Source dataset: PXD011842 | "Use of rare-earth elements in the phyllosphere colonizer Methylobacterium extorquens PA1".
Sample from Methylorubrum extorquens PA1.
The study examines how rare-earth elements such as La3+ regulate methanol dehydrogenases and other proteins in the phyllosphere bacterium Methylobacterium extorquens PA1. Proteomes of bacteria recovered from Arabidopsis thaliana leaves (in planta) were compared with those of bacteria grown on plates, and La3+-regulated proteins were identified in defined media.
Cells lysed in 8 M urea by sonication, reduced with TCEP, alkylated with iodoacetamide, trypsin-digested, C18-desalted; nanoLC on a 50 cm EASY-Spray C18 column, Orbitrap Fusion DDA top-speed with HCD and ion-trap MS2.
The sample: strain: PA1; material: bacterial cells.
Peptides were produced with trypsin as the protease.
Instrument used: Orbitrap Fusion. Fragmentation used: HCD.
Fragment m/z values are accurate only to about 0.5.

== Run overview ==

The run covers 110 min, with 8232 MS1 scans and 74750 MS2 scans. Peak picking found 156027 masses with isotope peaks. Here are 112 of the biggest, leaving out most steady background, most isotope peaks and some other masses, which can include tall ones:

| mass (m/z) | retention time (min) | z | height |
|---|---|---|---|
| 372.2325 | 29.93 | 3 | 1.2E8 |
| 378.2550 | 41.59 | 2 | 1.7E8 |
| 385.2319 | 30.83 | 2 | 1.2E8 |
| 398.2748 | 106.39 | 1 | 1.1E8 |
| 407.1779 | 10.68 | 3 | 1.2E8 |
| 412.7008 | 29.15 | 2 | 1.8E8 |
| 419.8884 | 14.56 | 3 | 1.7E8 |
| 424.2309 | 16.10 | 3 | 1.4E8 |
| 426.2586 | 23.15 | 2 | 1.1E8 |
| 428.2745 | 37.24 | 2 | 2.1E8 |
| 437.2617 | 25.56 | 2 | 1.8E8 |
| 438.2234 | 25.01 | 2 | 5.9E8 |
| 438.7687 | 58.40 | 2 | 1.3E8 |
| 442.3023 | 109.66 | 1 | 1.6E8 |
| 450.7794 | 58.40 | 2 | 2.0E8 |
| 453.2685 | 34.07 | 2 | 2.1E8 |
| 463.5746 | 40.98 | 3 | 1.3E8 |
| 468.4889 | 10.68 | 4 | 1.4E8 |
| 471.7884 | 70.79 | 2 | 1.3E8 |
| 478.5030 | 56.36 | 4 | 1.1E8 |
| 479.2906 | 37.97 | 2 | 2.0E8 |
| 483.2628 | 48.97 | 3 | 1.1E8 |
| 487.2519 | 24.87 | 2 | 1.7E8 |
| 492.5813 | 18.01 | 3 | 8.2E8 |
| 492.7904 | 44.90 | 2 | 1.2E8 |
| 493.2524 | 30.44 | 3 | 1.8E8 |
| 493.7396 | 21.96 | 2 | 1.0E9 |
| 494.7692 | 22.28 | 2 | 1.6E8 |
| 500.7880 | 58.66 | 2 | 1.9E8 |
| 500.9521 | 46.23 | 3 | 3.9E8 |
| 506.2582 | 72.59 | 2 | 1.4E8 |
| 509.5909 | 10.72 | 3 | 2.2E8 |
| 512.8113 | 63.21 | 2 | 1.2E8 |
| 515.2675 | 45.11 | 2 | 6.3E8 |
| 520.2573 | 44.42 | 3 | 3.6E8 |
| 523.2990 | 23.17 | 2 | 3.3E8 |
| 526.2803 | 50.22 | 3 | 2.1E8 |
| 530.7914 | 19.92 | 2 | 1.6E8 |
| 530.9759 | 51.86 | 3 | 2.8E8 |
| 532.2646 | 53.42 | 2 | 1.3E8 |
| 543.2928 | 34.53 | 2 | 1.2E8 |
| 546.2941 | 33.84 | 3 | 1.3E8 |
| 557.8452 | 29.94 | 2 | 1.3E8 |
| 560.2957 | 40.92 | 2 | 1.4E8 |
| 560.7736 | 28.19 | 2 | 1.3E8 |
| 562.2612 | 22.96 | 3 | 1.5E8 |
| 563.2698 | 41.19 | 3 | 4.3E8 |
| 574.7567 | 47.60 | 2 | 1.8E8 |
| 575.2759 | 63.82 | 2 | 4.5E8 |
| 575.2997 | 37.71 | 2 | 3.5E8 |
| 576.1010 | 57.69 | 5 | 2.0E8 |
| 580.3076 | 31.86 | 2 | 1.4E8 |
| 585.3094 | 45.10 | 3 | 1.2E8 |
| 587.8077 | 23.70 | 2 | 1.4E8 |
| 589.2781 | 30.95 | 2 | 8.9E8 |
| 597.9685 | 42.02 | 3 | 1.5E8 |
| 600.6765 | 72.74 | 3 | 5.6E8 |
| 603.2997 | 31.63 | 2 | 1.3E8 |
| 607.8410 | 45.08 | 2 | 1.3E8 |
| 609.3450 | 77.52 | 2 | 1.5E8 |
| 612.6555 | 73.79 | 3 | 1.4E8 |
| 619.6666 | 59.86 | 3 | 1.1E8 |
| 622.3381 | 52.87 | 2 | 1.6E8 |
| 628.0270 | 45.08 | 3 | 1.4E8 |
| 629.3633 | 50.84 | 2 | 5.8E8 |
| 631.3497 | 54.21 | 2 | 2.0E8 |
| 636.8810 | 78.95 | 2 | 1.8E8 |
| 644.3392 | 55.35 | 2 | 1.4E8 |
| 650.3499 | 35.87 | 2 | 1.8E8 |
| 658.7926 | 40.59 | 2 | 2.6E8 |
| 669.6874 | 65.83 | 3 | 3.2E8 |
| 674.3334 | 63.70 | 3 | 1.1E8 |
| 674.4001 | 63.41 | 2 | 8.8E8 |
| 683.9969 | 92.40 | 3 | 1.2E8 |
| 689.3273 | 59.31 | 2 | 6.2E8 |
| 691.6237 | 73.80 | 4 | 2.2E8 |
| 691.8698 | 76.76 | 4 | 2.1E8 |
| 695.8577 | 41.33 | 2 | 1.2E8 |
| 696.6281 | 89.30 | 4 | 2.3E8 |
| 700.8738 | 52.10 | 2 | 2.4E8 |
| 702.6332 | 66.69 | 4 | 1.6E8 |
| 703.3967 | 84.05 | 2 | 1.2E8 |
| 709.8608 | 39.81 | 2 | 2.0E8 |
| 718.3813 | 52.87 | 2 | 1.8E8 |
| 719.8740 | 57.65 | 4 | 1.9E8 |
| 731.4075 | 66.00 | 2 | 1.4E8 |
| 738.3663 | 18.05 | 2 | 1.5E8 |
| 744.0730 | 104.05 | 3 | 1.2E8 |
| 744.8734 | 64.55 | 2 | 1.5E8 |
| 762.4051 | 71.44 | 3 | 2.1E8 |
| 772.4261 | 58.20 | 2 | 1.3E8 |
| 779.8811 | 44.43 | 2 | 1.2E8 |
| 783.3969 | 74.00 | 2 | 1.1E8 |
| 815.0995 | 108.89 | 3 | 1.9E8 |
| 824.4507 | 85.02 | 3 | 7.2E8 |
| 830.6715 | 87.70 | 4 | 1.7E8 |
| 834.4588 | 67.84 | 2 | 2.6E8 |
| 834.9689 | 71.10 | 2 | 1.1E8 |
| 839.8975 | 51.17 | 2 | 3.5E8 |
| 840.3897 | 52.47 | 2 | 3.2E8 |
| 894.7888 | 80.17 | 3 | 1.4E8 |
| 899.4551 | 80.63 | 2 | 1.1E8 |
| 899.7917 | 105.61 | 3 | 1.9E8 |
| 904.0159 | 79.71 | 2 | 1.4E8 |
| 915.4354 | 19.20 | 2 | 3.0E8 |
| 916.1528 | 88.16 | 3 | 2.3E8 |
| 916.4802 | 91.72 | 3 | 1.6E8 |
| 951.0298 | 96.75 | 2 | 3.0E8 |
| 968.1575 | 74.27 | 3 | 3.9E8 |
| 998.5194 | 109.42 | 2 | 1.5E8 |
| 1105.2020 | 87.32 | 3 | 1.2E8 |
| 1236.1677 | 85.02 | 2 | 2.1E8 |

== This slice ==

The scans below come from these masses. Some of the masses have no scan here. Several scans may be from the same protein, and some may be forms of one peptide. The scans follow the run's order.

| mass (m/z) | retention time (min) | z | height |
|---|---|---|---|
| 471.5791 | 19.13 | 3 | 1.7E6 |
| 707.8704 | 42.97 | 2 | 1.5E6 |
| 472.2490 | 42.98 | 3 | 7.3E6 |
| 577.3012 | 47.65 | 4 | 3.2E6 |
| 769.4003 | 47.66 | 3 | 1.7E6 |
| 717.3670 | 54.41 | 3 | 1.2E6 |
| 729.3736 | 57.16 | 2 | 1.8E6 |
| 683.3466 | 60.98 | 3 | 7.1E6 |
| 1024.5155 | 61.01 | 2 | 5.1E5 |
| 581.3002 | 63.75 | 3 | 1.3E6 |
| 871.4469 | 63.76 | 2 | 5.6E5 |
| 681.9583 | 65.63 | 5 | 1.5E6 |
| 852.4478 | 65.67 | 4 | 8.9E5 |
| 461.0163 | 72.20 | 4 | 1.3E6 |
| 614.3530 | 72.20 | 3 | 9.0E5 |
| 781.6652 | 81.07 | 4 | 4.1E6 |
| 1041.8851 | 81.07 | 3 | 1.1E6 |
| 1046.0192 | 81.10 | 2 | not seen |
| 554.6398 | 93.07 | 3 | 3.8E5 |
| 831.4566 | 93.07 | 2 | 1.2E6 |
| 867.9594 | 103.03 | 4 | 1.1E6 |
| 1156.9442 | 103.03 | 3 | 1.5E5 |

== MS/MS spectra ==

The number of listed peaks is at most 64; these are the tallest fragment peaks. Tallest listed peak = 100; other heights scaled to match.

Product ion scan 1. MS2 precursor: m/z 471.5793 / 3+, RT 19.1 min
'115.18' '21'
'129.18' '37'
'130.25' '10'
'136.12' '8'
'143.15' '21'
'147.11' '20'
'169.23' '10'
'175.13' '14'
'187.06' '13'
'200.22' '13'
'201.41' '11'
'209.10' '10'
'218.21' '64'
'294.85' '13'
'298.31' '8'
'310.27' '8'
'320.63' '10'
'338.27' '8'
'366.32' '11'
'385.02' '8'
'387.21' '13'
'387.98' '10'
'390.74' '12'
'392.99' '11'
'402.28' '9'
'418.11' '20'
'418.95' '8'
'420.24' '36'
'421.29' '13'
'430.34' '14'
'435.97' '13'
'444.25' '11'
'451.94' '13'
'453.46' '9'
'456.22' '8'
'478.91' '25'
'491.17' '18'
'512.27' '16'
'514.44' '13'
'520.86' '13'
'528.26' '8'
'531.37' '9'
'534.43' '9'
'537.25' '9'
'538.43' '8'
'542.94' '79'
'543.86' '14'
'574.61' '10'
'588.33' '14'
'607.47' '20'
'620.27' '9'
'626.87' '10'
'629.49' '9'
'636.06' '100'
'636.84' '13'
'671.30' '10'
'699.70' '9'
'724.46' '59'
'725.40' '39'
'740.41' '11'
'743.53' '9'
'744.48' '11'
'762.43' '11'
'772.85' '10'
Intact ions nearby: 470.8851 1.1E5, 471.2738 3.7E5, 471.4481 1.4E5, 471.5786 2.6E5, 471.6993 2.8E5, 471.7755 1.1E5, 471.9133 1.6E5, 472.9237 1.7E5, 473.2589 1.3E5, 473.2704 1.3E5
First choice: AAGEGAGRPDIATAR - confident, 99%
From: Rhomboid family intramembrane serine protease (BK022_20955, A0A1S1P5J6, Methylorubrum extorquens)
Interpreted peaks:
m/z 115.18: a2
m/z 143.15: b2
m/z 175.13: y1
m/z 200.22: b3
m/z 418.11: y4
m/z 418.95: y4 13C
m/z 478.91: y9(2+)
m/z 531.37: y5
m/z 542.94: y11(2+)
m/z 607.47: y12(2+)
m/z 636.06: y13(2+)
m/z 671.30: y14(2+)
m/z 743.53: y7

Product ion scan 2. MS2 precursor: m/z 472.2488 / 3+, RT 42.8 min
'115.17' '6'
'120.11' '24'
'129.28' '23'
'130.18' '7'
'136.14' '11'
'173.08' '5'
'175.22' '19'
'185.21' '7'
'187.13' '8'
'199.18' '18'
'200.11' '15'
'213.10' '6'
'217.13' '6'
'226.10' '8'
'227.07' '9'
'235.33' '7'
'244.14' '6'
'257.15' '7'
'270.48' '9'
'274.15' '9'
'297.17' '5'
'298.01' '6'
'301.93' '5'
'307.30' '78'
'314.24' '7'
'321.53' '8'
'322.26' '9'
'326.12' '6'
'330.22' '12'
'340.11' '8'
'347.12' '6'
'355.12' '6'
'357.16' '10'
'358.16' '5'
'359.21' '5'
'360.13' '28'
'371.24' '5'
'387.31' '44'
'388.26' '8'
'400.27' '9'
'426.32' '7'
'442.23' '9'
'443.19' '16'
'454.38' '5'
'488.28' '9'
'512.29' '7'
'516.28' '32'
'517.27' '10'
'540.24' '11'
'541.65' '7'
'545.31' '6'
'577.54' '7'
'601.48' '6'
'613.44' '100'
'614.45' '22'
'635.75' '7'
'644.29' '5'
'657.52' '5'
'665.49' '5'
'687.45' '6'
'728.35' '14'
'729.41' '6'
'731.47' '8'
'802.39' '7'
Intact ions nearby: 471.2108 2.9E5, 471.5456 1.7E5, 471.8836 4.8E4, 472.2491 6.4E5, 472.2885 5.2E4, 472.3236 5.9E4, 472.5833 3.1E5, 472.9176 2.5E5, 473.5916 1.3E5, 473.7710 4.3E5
First choice: AKNEPFDPELVR - confident, 99%
From: Biotin carboxyl carrier protein of acetyl-CoA carboxylase (accB, A0AAX3WHY1, Methylorubrum extorquens)
Interpreted peaks:
m/z 120.11: imm(F)
m/z 175.22: y1
m/z 257.15: y2-NH3
m/z 274.15: y2
m/z 297.17: b3-NH3
m/z 307.30: y5(2+)
m/z 314.24: b3
m/z 387.31: y3
m/z 388.26: y3 13C
m/z 443.19: b4
m/z 512.29: a5
m/z 516.28: y4
m/z 517.27: y4 13C
m/z 540.24: b5
m/z 613.44: y5
m/z 614.45: y5 13C
m/z 687.45: b6
m/z 728.35: y6
m/z 729.41: y6 13C
m/z 802.39: b7

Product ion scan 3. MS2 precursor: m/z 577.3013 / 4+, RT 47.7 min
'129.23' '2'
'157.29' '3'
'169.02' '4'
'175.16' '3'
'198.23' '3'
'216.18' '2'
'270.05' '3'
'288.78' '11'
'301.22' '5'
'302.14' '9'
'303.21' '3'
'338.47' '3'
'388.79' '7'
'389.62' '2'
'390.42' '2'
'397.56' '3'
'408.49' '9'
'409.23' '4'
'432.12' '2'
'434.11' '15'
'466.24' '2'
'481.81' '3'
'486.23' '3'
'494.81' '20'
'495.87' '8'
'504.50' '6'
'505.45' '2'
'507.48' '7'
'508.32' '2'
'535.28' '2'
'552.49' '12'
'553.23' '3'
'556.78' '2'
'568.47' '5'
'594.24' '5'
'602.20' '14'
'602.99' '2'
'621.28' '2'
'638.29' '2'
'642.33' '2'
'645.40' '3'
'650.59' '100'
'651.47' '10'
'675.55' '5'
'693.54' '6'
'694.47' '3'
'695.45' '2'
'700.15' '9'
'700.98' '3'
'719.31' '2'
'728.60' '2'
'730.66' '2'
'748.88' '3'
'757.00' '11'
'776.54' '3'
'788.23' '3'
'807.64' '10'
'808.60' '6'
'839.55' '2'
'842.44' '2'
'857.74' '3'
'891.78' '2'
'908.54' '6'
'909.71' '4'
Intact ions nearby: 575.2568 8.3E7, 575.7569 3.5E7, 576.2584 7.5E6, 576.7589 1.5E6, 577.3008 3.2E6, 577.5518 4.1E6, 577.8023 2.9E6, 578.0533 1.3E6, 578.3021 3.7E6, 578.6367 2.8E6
First choice: HGVNVSVTNVPVDGDAAETLRR - confident, 99%
From: Universal stress protein (KEC54_19260, A0AAX3WDP9, Methylorubrum extorquens)
Interpreted peaks:
m/z 175.16: y1
m/z 408.49: b4
m/z 434.11: y12(3+)
m/z 494.81: y9(2+)
m/z 507.48: b5
m/z 508.32: b5 13C
m/z 552.49: y10(2+)
m/z 602.20: y11(2+)
m/z 650.59: y12(2+)
m/z 675.55: b7-H2O
m/z 693.54: b7
m/z 694.47: b7 13C
m/z 700.15: y13(2+)
m/z 757.00: y14(2+)
m/z 776.54: b8-H2O
m/z 807.64: y15(2+)
m/z 908.54: b9
m/z 909.71: b9 13C

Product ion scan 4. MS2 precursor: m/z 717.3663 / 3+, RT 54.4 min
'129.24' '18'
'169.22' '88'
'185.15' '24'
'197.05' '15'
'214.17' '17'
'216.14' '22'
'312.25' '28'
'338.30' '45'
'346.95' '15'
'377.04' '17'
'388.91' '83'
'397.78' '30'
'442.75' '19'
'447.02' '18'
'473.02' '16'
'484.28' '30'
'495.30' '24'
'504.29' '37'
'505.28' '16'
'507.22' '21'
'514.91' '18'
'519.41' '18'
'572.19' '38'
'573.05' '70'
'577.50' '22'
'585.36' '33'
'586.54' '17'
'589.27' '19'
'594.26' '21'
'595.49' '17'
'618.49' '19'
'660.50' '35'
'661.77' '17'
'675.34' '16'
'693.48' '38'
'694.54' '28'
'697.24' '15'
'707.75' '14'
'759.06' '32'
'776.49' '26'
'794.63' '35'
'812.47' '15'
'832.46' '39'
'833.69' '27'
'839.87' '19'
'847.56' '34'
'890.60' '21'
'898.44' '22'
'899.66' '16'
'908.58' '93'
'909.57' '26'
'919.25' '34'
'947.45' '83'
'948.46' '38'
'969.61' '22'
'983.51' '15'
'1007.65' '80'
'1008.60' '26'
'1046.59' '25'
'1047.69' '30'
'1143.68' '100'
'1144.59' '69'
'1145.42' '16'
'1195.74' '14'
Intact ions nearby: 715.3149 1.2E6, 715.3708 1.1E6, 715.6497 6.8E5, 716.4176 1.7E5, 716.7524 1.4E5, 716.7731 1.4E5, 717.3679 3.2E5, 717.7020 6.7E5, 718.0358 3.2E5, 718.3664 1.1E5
Against scan 3, this peptide measures about 156.10 Da lighter. Shared peaks include scan 3's b5, b7 and b9. Shifted by that mass, divided by the ion's charge: that scan's y12(2+) to 572.19 (y11(2+) here).
First choice: HGVNVSVTNVPVDGDAAETLR - confident, 99%
From: Universal stress protein (KEC54_19260, A0AAX3WDP9, Methylorubrum extorquens)
Interpreted peaks:
m/z 397.78: b8(2+)
m/z 504.29: b10(2+)
m/z 507.22: b5
m/z 514.91: y10-H2O(2+)
m/z 572.19: y11(2+)
m/z 660.50: y6
m/z 693.48: b7
m/z 776.49: b8-H2O
m/z 794.63: b8
m/z 832.46: y8
m/z 890.60: b9-H2O
m/z 908.58: b9
m/z 909.57: b9 13C
m/z 947.45: y9
m/z 948.46: y9 13C
m/z 969.61: y19-H2O(2+)
m/z 1007.65: b10
m/z 1008.60: b10 13C
m/z 1046.59: y10
m/z 1143.68: y11
m/z 1144.59: y11 13C

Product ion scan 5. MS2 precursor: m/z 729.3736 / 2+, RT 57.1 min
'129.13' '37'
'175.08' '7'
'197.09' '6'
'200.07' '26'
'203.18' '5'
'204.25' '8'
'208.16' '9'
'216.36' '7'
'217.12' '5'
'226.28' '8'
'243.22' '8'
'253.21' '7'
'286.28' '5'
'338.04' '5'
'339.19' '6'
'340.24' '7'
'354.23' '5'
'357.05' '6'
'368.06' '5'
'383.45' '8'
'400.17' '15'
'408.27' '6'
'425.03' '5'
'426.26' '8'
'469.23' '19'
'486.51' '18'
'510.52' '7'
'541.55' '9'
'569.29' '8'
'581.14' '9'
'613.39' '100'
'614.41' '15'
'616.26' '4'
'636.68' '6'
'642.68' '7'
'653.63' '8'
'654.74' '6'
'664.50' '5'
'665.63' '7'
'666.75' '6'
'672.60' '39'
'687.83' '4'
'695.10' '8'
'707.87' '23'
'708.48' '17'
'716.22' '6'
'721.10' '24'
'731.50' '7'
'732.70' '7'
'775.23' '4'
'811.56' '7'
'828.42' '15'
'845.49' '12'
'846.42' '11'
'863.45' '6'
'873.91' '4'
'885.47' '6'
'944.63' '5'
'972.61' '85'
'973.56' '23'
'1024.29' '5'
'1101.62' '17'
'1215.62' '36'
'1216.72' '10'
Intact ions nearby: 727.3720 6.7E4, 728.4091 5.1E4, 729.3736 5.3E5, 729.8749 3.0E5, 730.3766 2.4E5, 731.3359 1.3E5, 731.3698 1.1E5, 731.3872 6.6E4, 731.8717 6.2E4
Relative to scan 2, this peptide measures about 43.01 Da heavier. Shared peaks include that scan's y1 and y5. Moved by the same mass: scan 2's b7 to 845.49.
First choice: [+43.0058]-AKNEPFDPELVR - likely, 75%; something unlisted - unlikely, 25%
From: Biotin carboxyl carrier protein of acetyl-CoA carboxylase (accB, A0AAX3WHY1, Methylorubrum extorquens), if the peptide is right
Interpreted peaks:
m/z 175.08: y1
m/z 226.28: b2-NH3
m/z 243.22: b2
m/z 339.19: b3-H2O
m/z 340.24: b3-NH3
m/z 469.23: b4-NH3
m/z 613.39: y5
m/z 614.41: y5 13C
m/z 672.60: y11(2+)
m/z 828.42: b7-NH3
m/z 845.49: b7
m/z 972.61: y8
m/z 973.56: y8 13C
m/z 1101.62: y9
m/z 1215.62: y10
m/z 1216.72: y10 13C

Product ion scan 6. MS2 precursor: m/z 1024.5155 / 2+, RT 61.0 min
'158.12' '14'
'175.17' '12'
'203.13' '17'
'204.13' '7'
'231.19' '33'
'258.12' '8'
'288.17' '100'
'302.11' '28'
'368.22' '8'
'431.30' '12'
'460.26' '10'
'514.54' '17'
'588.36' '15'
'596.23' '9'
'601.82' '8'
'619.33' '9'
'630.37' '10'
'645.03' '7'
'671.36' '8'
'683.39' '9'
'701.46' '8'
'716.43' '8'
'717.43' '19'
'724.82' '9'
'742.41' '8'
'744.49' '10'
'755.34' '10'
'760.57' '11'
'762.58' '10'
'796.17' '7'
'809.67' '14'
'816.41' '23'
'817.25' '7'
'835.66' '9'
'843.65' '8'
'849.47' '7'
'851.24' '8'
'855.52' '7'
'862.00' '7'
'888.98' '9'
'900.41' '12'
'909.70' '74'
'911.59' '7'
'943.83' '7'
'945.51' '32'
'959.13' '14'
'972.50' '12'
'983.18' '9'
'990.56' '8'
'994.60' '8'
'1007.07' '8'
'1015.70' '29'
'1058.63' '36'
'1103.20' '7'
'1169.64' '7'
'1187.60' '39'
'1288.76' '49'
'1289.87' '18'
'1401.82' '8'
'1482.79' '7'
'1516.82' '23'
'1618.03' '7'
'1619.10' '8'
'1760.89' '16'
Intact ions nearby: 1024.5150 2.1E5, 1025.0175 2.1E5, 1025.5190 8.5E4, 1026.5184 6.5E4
First choice: MVAETDLTEIEVEKGDLR - confident, 99%
From: Biotin carboxyl carrier protein of acetyl-CoA carboxylase (accB, A0AAX3WHY1, Methylorubrum extorquens)
Interpreted peaks:
m/z 158.12: y1-NH3
m/z 175.17: y1
m/z 203.13: a2
m/z 231.19: b2
m/z 288.17: y2
m/z 302.11: b3
m/z 431.30: b4
m/z 460.26: y4
m/z 588.36: y5
m/z 619.33: a6
m/z 645.03: y11(2+)
m/z 701.46: y12(2+)
m/z 717.43: y6
m/z 742.41: b7-H2O
m/z 760.57: b7
m/z 809.67: y14(2+)
m/z 816.41: y7
m/z 817.25: y7 13C
m/z 909.70: y16(2+)
m/z 945.51: y8
m/z 959.13: y17(2+)
m/z 972.50: b9-H2O
m/z 990.56: b9
m/z 1015.70: precursor-H2O(2+)
m/z 1058.63: y9
m/z 1169.64: y10-H2O
m/z 1187.60: y10
m/z 1288.76: y11
m/z 1289.87: y11 13C
m/z 1401.82: y12
m/z 1516.82: y13
m/z 1760.89: b16

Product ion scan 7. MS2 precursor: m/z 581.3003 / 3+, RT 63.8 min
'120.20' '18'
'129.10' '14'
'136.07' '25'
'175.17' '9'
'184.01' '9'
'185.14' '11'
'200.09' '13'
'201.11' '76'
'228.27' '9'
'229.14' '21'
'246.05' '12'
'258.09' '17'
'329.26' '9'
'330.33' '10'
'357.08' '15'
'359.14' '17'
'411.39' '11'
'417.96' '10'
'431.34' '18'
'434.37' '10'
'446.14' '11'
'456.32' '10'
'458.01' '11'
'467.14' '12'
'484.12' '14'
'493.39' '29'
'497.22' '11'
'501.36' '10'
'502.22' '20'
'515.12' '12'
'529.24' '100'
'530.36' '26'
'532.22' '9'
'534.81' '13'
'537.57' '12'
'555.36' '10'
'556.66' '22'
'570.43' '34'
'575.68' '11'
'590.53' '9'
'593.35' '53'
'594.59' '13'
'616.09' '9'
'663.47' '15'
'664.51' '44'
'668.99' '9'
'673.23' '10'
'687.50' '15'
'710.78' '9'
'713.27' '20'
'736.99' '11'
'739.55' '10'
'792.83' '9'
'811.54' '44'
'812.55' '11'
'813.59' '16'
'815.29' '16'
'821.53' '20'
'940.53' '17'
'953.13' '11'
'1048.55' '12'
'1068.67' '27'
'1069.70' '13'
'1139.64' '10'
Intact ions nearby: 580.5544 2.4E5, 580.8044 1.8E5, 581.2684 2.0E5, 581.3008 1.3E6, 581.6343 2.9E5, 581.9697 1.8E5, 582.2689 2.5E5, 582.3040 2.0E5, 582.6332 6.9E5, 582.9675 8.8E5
First choice: DLSTSVAGAEFAPHLAR - confident, 99%
From: Universal stress protein (KEC54_19260, A0AAX3WDP9, Methylorubrum extorquens)
Interpreted peaks:
m/z 120.20: imm(F)
m/z 175.17: y1
m/z 201.11: a2
m/z 228.27: y2-H2O
m/z 229.14: b2
m/z 246.05: y2
m/z 359.14: y3
m/z 534.81: y10(2+)
m/z 570.43: y11(2+)
m/z 593.35: y5
m/z 663.47: y13(2+)
m/z 664.51: y6
m/z 811.54: y7
m/z 812.55: y7 13C
m/z 940.53: y8
m/z 1068.67: y10
m/z 1069.70: y10 13C
m/z 1139.64: y11

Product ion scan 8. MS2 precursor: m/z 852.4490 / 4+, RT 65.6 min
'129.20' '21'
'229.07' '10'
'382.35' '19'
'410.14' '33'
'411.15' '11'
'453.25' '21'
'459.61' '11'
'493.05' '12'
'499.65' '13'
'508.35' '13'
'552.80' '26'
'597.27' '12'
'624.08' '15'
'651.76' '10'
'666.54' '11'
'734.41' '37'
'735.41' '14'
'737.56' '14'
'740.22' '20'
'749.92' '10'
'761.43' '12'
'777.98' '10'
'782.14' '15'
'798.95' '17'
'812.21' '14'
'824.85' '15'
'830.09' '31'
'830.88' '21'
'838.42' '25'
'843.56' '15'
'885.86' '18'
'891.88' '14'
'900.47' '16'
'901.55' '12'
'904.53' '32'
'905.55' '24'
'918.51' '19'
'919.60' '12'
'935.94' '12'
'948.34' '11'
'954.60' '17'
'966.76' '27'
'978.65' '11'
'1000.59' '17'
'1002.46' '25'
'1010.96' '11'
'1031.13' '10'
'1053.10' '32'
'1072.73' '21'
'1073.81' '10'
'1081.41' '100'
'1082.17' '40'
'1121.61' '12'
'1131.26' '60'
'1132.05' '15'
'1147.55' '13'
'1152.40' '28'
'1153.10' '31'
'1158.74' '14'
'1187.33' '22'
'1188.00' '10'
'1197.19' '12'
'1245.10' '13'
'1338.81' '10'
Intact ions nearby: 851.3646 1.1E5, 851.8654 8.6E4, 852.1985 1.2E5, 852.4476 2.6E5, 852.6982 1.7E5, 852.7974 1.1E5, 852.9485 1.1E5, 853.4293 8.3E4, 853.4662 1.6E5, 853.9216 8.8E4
First choice: SGAGHPGAVPSPMVGTAYLRPSPDAKPFIEIGTK with an M+1 precursor - probable, 90%
From: Biotin carboxyl carrier protein of acetyl-CoA carboxylase (accB, A0AAX3WHY1, Methylorubrum extorquens)
Interpreted peaks:
m/z 129.20: y1-H2O
m/z 410.14: b5
m/z 411.15: b5 13C
m/z 508.35: b12(2+)
m/z 651.76: b15(2+)
m/z 734.41: b9
m/z 735.41: b9 13C
m/z 830.09: y23(3+)
m/z 900.47: b11-H2O
m/z 904.53: y8
m/z 918.51: b11
m/z 919.60: b11 13C
m/z 966.76: y17(2+)
m/z 1002.46: b21(2+) or y18(2+)
m/z 1081.41: y20(2+)
m/z 1152.40: b24(2+)
m/z 1188.00: b25(2+) or y22-NH3(2+)
m/z 1245.10: y23(2+)

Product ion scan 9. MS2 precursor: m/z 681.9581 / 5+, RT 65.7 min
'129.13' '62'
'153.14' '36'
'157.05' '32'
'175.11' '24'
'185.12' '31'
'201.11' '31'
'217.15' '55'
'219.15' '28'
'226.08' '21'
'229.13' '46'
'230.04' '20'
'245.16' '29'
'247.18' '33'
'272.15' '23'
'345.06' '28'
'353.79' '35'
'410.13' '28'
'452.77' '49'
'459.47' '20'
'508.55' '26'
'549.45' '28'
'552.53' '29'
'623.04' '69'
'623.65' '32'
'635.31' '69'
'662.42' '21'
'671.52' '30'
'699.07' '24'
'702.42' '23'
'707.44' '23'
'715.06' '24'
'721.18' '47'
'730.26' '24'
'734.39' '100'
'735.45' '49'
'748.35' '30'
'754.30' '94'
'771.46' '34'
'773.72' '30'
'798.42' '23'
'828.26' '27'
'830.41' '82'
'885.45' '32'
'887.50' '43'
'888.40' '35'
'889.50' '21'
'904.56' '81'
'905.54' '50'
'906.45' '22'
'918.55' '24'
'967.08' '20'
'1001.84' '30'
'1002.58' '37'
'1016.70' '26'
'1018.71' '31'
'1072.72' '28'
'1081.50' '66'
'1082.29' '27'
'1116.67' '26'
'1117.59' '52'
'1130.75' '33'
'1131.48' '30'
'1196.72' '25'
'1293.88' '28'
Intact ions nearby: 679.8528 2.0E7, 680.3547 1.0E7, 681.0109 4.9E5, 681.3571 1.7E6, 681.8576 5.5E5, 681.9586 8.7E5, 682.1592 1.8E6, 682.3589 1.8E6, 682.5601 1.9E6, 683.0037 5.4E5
First choice: SGAGHPGAVPSPMVGTAYLRPSPDAKPFIEIGTK - confident, 99%
From: Biotin carboxyl carrier protein of acetyl-CoA carboxylase (accB, A0AAX3WHY1, Methylorubrum extorquens)
Interpreted peaks:
m/z 129.13: y1-H2O
m/z 153.14: y3(2+)
m/z 245.16: a4 or b6-H2O(2+)
m/z 410.13: b5
m/z 452.77: y8(2+)
m/z 508.55: b12(2+)
m/z 552.53: y10(2+)
m/z 623.65: b14(2+)
m/z 635.31: b8
m/z 721.18: y20(3+)
m/z 730.26: b23(3+)
m/z 734.39: b9
m/z 735.45: b9 13C
m/z 754.30: y21(3+)
m/z 830.41: y23(3+)
m/z 904.56: y8
m/z 905.54: y8 13C
m/z 918.55: b11
m/z 1081.50: y20(2+)
m/z 1130.75: y21(2+)

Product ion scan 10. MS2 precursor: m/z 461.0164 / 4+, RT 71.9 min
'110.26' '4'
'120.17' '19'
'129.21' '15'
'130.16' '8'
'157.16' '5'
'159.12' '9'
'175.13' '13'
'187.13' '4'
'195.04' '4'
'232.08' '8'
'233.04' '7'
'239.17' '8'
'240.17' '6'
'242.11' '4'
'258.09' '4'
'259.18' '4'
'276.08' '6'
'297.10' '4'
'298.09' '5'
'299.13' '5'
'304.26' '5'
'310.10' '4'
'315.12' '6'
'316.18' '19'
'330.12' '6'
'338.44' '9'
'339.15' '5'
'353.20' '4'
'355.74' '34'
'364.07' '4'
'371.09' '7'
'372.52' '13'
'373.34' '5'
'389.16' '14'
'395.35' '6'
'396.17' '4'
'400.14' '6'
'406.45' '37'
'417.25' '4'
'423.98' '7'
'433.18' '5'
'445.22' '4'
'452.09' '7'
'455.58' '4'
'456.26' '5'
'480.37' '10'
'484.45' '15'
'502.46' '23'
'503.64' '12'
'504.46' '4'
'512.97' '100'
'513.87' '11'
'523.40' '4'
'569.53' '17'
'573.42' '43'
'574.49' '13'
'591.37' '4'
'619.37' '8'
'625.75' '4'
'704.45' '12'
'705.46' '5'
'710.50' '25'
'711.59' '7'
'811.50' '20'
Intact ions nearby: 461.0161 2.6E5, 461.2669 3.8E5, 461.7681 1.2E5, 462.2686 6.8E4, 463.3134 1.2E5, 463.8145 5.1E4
First choice: LKEWFLGGVTHALLTR - confident, 99%
From: Universal stress protein (KEC54_19260, A0AAX3WDP9, Methylorubrum extorquens)
Interpreted peaks:
m/z 110.26: imm(H)
m/z 120.17: imm(F)
m/z 157.16: y1-H2O
m/z 159.12: imm(W)
m/z 175.13: y1
m/z 259.18: y2-NH3
m/z 355.74: y6(2+)
m/z 389.16: y3
m/z 406.45: y7(2+)
m/z 484.45: y9(2+)
m/z 502.46: y4
m/z 512.97: y10(2+)
m/z 569.53: y11(2+)
m/z 573.42: y5
m/z 574.49: y5 13C
m/z 704.45: b5
m/z 705.46: b5 13C
m/z 710.50: y6
m/z 711.59: y6 13C
m/z 811.50: y7

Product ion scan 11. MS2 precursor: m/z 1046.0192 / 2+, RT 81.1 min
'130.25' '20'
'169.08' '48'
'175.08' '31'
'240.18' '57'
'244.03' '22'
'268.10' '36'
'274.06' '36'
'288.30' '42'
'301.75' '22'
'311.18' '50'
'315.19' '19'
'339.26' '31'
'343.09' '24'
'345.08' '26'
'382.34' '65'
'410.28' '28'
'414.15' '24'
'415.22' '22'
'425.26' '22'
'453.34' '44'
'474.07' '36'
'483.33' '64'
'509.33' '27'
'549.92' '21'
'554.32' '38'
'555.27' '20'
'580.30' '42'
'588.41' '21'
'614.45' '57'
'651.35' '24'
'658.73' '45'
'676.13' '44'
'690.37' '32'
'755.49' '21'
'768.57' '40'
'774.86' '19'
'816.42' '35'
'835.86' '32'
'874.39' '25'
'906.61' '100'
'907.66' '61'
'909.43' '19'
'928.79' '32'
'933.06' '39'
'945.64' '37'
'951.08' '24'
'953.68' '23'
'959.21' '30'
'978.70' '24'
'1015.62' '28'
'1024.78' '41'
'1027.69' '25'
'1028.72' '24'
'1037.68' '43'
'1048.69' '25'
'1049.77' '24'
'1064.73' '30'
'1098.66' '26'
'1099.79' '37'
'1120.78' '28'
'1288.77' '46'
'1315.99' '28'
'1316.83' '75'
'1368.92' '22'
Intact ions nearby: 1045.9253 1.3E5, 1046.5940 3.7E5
Compared with scan 6, the neutral mass is about 43.01 Da heavier. The peaks in common include that scan's y2, y5, y7, y8, y11 and y16(2+). Shifted by that mass: that scan's b2 to 274.06, b3 to 345.08, b4 to 474.07.
First choice: [+43.0058]-MVAETDLTEIEVEKGDLR - likely, 80%; something unlisted - unlikely, 20%
From: Biotin carboxyl carrier protein of acetyl-CoA carboxylase (accB, A0AAX3WHY1, Methylorubrum extorquens), if the peptide is right
Interpreted peaks:
m/z 175.08: b1 or y1
m/z 274.06: b2
m/z 288.30: y2
m/z 345.08: b3
m/z 474.07: b4
m/z 588.41: y5
m/z 690.37: b6
m/z 816.42: y7
m/z 874.39: y15(2+)
m/z 909.43: y16(2+)
m/z 945.64: y8
m/z 959.21: y17(2+) or b17(2+)
m/z 1015.62: b9-H2O
m/z 1288.77: y11

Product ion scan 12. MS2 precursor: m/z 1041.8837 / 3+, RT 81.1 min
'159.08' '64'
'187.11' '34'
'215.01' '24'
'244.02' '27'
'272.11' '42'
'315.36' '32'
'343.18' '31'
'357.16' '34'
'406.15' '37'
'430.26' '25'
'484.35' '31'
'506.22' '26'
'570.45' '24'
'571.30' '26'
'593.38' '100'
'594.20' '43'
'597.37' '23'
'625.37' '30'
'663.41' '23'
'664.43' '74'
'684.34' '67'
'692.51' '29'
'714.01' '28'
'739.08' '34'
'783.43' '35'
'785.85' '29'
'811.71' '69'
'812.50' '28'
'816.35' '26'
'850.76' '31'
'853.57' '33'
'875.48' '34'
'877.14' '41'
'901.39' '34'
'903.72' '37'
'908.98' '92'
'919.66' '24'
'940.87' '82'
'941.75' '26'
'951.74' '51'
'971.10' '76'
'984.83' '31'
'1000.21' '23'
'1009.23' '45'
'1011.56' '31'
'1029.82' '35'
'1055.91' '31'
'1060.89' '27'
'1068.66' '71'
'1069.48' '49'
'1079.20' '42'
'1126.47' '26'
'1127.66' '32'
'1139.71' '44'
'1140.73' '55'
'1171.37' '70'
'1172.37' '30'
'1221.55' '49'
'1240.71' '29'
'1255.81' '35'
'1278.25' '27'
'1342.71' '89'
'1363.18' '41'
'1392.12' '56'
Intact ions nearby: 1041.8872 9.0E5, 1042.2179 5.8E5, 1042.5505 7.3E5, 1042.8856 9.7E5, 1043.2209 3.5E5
Relative to scan 7, this peptide measures about 1381.75 Da heavier. Shared peaks include scan 7's y5, y6, y7, y11, y11(2+) and y13(2+).
First choice: AAEAVEIVSVVGEKDLSTSVAGAEFAPHLAR - confident, 99%
From: Universal stress protein (KEC54_19260, A0AAX3WDP9, Methylorubrum extorquens)
Interpreted peaks:
m/z 244.02: a3
m/z 272.11: b3
m/z 343.18: b4
m/z 506.22: y9(2+)
m/z 570.45: y11(2+)
m/z 571.30: b6
m/z 593.38: y5
m/z 594.20: y5 13C
m/z 663.41: y13(2+)
m/z 664.43: y6
m/z 684.34: b7
m/z 714.01: y14(2+)
m/z 783.43: b8
m/z 811.71: y7
m/z 951.74: y28(3+)
m/z 1000.21: y19(2+)
m/z 1011.56: y9
m/z 1068.66: y10 or b11
m/z 1127.66: y22(2+)
m/z 1139.71: y11
m/z 1171.37: y23(2+)

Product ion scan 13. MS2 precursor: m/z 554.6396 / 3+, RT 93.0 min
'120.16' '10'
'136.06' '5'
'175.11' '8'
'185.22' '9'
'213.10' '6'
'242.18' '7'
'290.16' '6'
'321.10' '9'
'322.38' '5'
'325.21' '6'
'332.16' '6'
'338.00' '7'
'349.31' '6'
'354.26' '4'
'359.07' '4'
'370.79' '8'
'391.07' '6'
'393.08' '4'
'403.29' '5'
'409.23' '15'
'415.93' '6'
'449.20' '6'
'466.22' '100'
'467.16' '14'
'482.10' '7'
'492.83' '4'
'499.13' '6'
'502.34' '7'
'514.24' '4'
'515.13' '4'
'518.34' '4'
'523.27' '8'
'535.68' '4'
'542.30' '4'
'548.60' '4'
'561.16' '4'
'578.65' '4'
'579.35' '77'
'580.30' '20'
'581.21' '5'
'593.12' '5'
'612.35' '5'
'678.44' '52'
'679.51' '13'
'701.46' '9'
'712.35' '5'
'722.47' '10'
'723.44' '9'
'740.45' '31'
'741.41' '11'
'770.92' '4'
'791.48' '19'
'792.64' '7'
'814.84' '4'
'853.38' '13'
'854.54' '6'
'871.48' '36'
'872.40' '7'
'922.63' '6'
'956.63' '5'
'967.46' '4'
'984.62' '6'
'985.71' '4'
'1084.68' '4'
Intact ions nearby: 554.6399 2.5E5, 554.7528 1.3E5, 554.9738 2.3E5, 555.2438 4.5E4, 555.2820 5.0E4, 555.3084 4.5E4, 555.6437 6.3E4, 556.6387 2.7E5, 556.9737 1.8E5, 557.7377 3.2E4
First choice: QAGLLGAEMLVIGAYR - confident, 99%
From: Universal stress protein (KEC54_19260, A0AAX3WDP9, Methylorubrum extorquens)
Interpreted peaks:
m/z 136.06: imm(Y)
m/z 175.11: y1
m/z 290.16: y5(2+)
m/z 321.10: y2-NH3
m/z 370.79: b8(2+)
m/z 409.23: y3
m/z 449.20: y4-NH3
m/z 466.22: y4
m/z 467.16: y4 13C
m/z 492.83: b10(2+)
m/z 523.27: b6-NH3
m/z 542.30: b11(2+)
m/z 579.35: y5
m/z 580.30: y5 13C
m/z 678.44: y6
m/z 679.51: y6 13C
m/z 722.47: b8-H2O
m/z 740.45: b8
m/z 741.41: b8 13C
m/z 791.48: y7
m/z 792.64: y7 13C
m/z 853.38: b9-H2O
m/z 854.54: b9-H2O 13C
m/z 871.48: b9
m/z 872.40: b9 13C
m/z 922.63: y8
m/z 967.46: b10-NH3
m/z 984.62: b10
m/z 985.71: b10 13C

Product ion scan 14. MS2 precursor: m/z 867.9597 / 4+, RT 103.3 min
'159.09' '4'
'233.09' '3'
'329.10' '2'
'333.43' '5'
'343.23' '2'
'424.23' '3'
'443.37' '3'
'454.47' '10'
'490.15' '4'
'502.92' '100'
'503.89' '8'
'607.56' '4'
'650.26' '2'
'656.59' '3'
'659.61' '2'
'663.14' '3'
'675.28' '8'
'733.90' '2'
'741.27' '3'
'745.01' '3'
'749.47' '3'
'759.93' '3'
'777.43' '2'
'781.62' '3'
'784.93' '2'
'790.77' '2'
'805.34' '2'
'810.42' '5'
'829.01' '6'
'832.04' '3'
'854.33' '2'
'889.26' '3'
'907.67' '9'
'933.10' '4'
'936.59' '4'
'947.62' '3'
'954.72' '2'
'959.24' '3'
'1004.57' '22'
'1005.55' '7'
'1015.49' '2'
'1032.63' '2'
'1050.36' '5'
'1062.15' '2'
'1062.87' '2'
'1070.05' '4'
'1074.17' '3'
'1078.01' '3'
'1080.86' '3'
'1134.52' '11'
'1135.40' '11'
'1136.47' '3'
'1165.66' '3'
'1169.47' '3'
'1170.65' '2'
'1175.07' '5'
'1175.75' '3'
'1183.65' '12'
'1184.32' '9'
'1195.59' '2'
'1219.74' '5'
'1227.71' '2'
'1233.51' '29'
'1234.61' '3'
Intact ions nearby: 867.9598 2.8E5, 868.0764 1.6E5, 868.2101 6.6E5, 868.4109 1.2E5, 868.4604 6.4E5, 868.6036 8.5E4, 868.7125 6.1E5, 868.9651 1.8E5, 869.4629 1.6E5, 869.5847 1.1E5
First choice: EVDLDRDVIDGVLFGSGRPLLVVPPGGDTFSAR - probable, 90%
From: Universal stress protein (KEC54_19260, A0AAX3WDP9, Methylorubrum extorquens)
Interpreted peaks:
m/z 333.43: y3
m/z 454.47: y9(2+)
m/z 502.92: y10(2+)
m/z 810.42: y8
m/z 907.67: y9
m/z 1004.57: y10
m/z 1005.55: y10 13C
m/z 1134.52: b21(2+)
m/z 1183.65: b22(2+)
m/z 1227.71: b11
m/z 1233.51: b23(2+)

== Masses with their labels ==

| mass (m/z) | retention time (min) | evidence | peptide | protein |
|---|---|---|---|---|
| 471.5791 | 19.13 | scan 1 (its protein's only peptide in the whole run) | AAGEGAGRPDIATAR | Rhomboid family intramembrane serine protease (A0A1S1P5J6) (rests on one peptide) |
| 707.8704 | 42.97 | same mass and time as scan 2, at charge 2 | AKNEPFDPELVR | accB |
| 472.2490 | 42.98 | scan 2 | AKNEPFDPELVR | accB |
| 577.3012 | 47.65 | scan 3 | HGVNVSVTNVPVDGDAAETLRR | Universal stress protein (A0AAX3WDP9) |
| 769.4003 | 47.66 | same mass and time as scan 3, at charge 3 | HGVNVSVTNVPVDGDAAETLRR | Universal stress protein (A0AAX3WDP9) |
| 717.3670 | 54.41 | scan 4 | HGVNVSVTNVPVDGDAAETLR | Universal stress protein (A0AAX3WDP9) |
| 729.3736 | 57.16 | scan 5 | [+43.0058]-AKNEPFDPELVR (uncertain) | accB, if the peptide is right |
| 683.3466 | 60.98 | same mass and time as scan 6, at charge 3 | MVAETDLTEIEVEKGDLR | accB |
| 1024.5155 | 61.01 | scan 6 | MVAETDLTEIEVEKGDLR | accB |
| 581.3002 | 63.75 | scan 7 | DLSTSVAGAEFAPHLAR | Universal stress protein (A0AAX3WDP9) |
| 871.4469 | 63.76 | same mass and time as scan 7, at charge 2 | DLSTSVAGAEFAPHLAR | Universal stress protein (A0AAX3WDP9) |
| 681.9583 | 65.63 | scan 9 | SGAGHPGAVPSPMVGTAYLRPSPDAKPFIEIGTK | accB |
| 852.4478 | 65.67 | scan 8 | SGAGHPGAVPSPMVGTAYLRPSPDAKPFIEIGTK with an M+1 precursor | accB |
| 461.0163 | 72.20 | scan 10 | LKEWFLGGVTHALLTR | Universal stress protein (A0AAX3WDP9) |
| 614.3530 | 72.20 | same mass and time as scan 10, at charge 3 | LKEWFLGGVTHALLTR | Universal stress protein (A0AAX3WDP9) |
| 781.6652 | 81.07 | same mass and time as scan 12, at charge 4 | AAEAVEIVSVVGEKDLSTSVAGAEFAPHLAR | Universal stress protein (A0AAX3WDP9) |
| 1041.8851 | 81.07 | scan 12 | AAEAVEIVSVVGEKDLSTSVAGAEFAPHLAR | Universal stress protein (A0AAX3WDP9) |
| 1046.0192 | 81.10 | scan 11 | [+43.0058]-MVAETDLTEIEVEKGDLR (uncertain) | accB, if the peptide is right |
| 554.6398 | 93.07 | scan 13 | QAGLLGAEMLVIGAYR | Universal stress protein (A0AAX3WDP9) |
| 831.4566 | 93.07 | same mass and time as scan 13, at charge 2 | QAGLLGAEMLVIGAYR | Universal stress protein (A0AAX3WDP9) |
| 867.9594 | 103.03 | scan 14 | EVDLDRDVIDGVLFGSGRPLLVVPPGGDTFSAR | Universal stress protein (A0AAX3WDP9) |
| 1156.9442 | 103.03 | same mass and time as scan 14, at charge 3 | EVDLDRDVIDGVLFGSGRPLLVVPPGGDTFSAR | Universal stress protein (A0AAX3WDP9) |

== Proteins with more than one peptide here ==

- Scans 2, 6, 8 and 9: 3 peptides of Biotin carboxyl carrier protein of acetyl-CoA carboxylase (accB, A0AAX3WHY1, Methylorubrum extorquens). These scans cover residues 2-13, 18-35 and 75-108 of its 156 residues. Scans 5 and 11 may belong here too.
- Scans 3, 4, 7, 10, 12, 13 and 14: 7 peptides of Universal stress protein (KEC54_19260, A0AAX3WDP9, Methylorubrum extorquens). These scans cover residues 133-165, 190-258 and 262-277 of its 286 residues.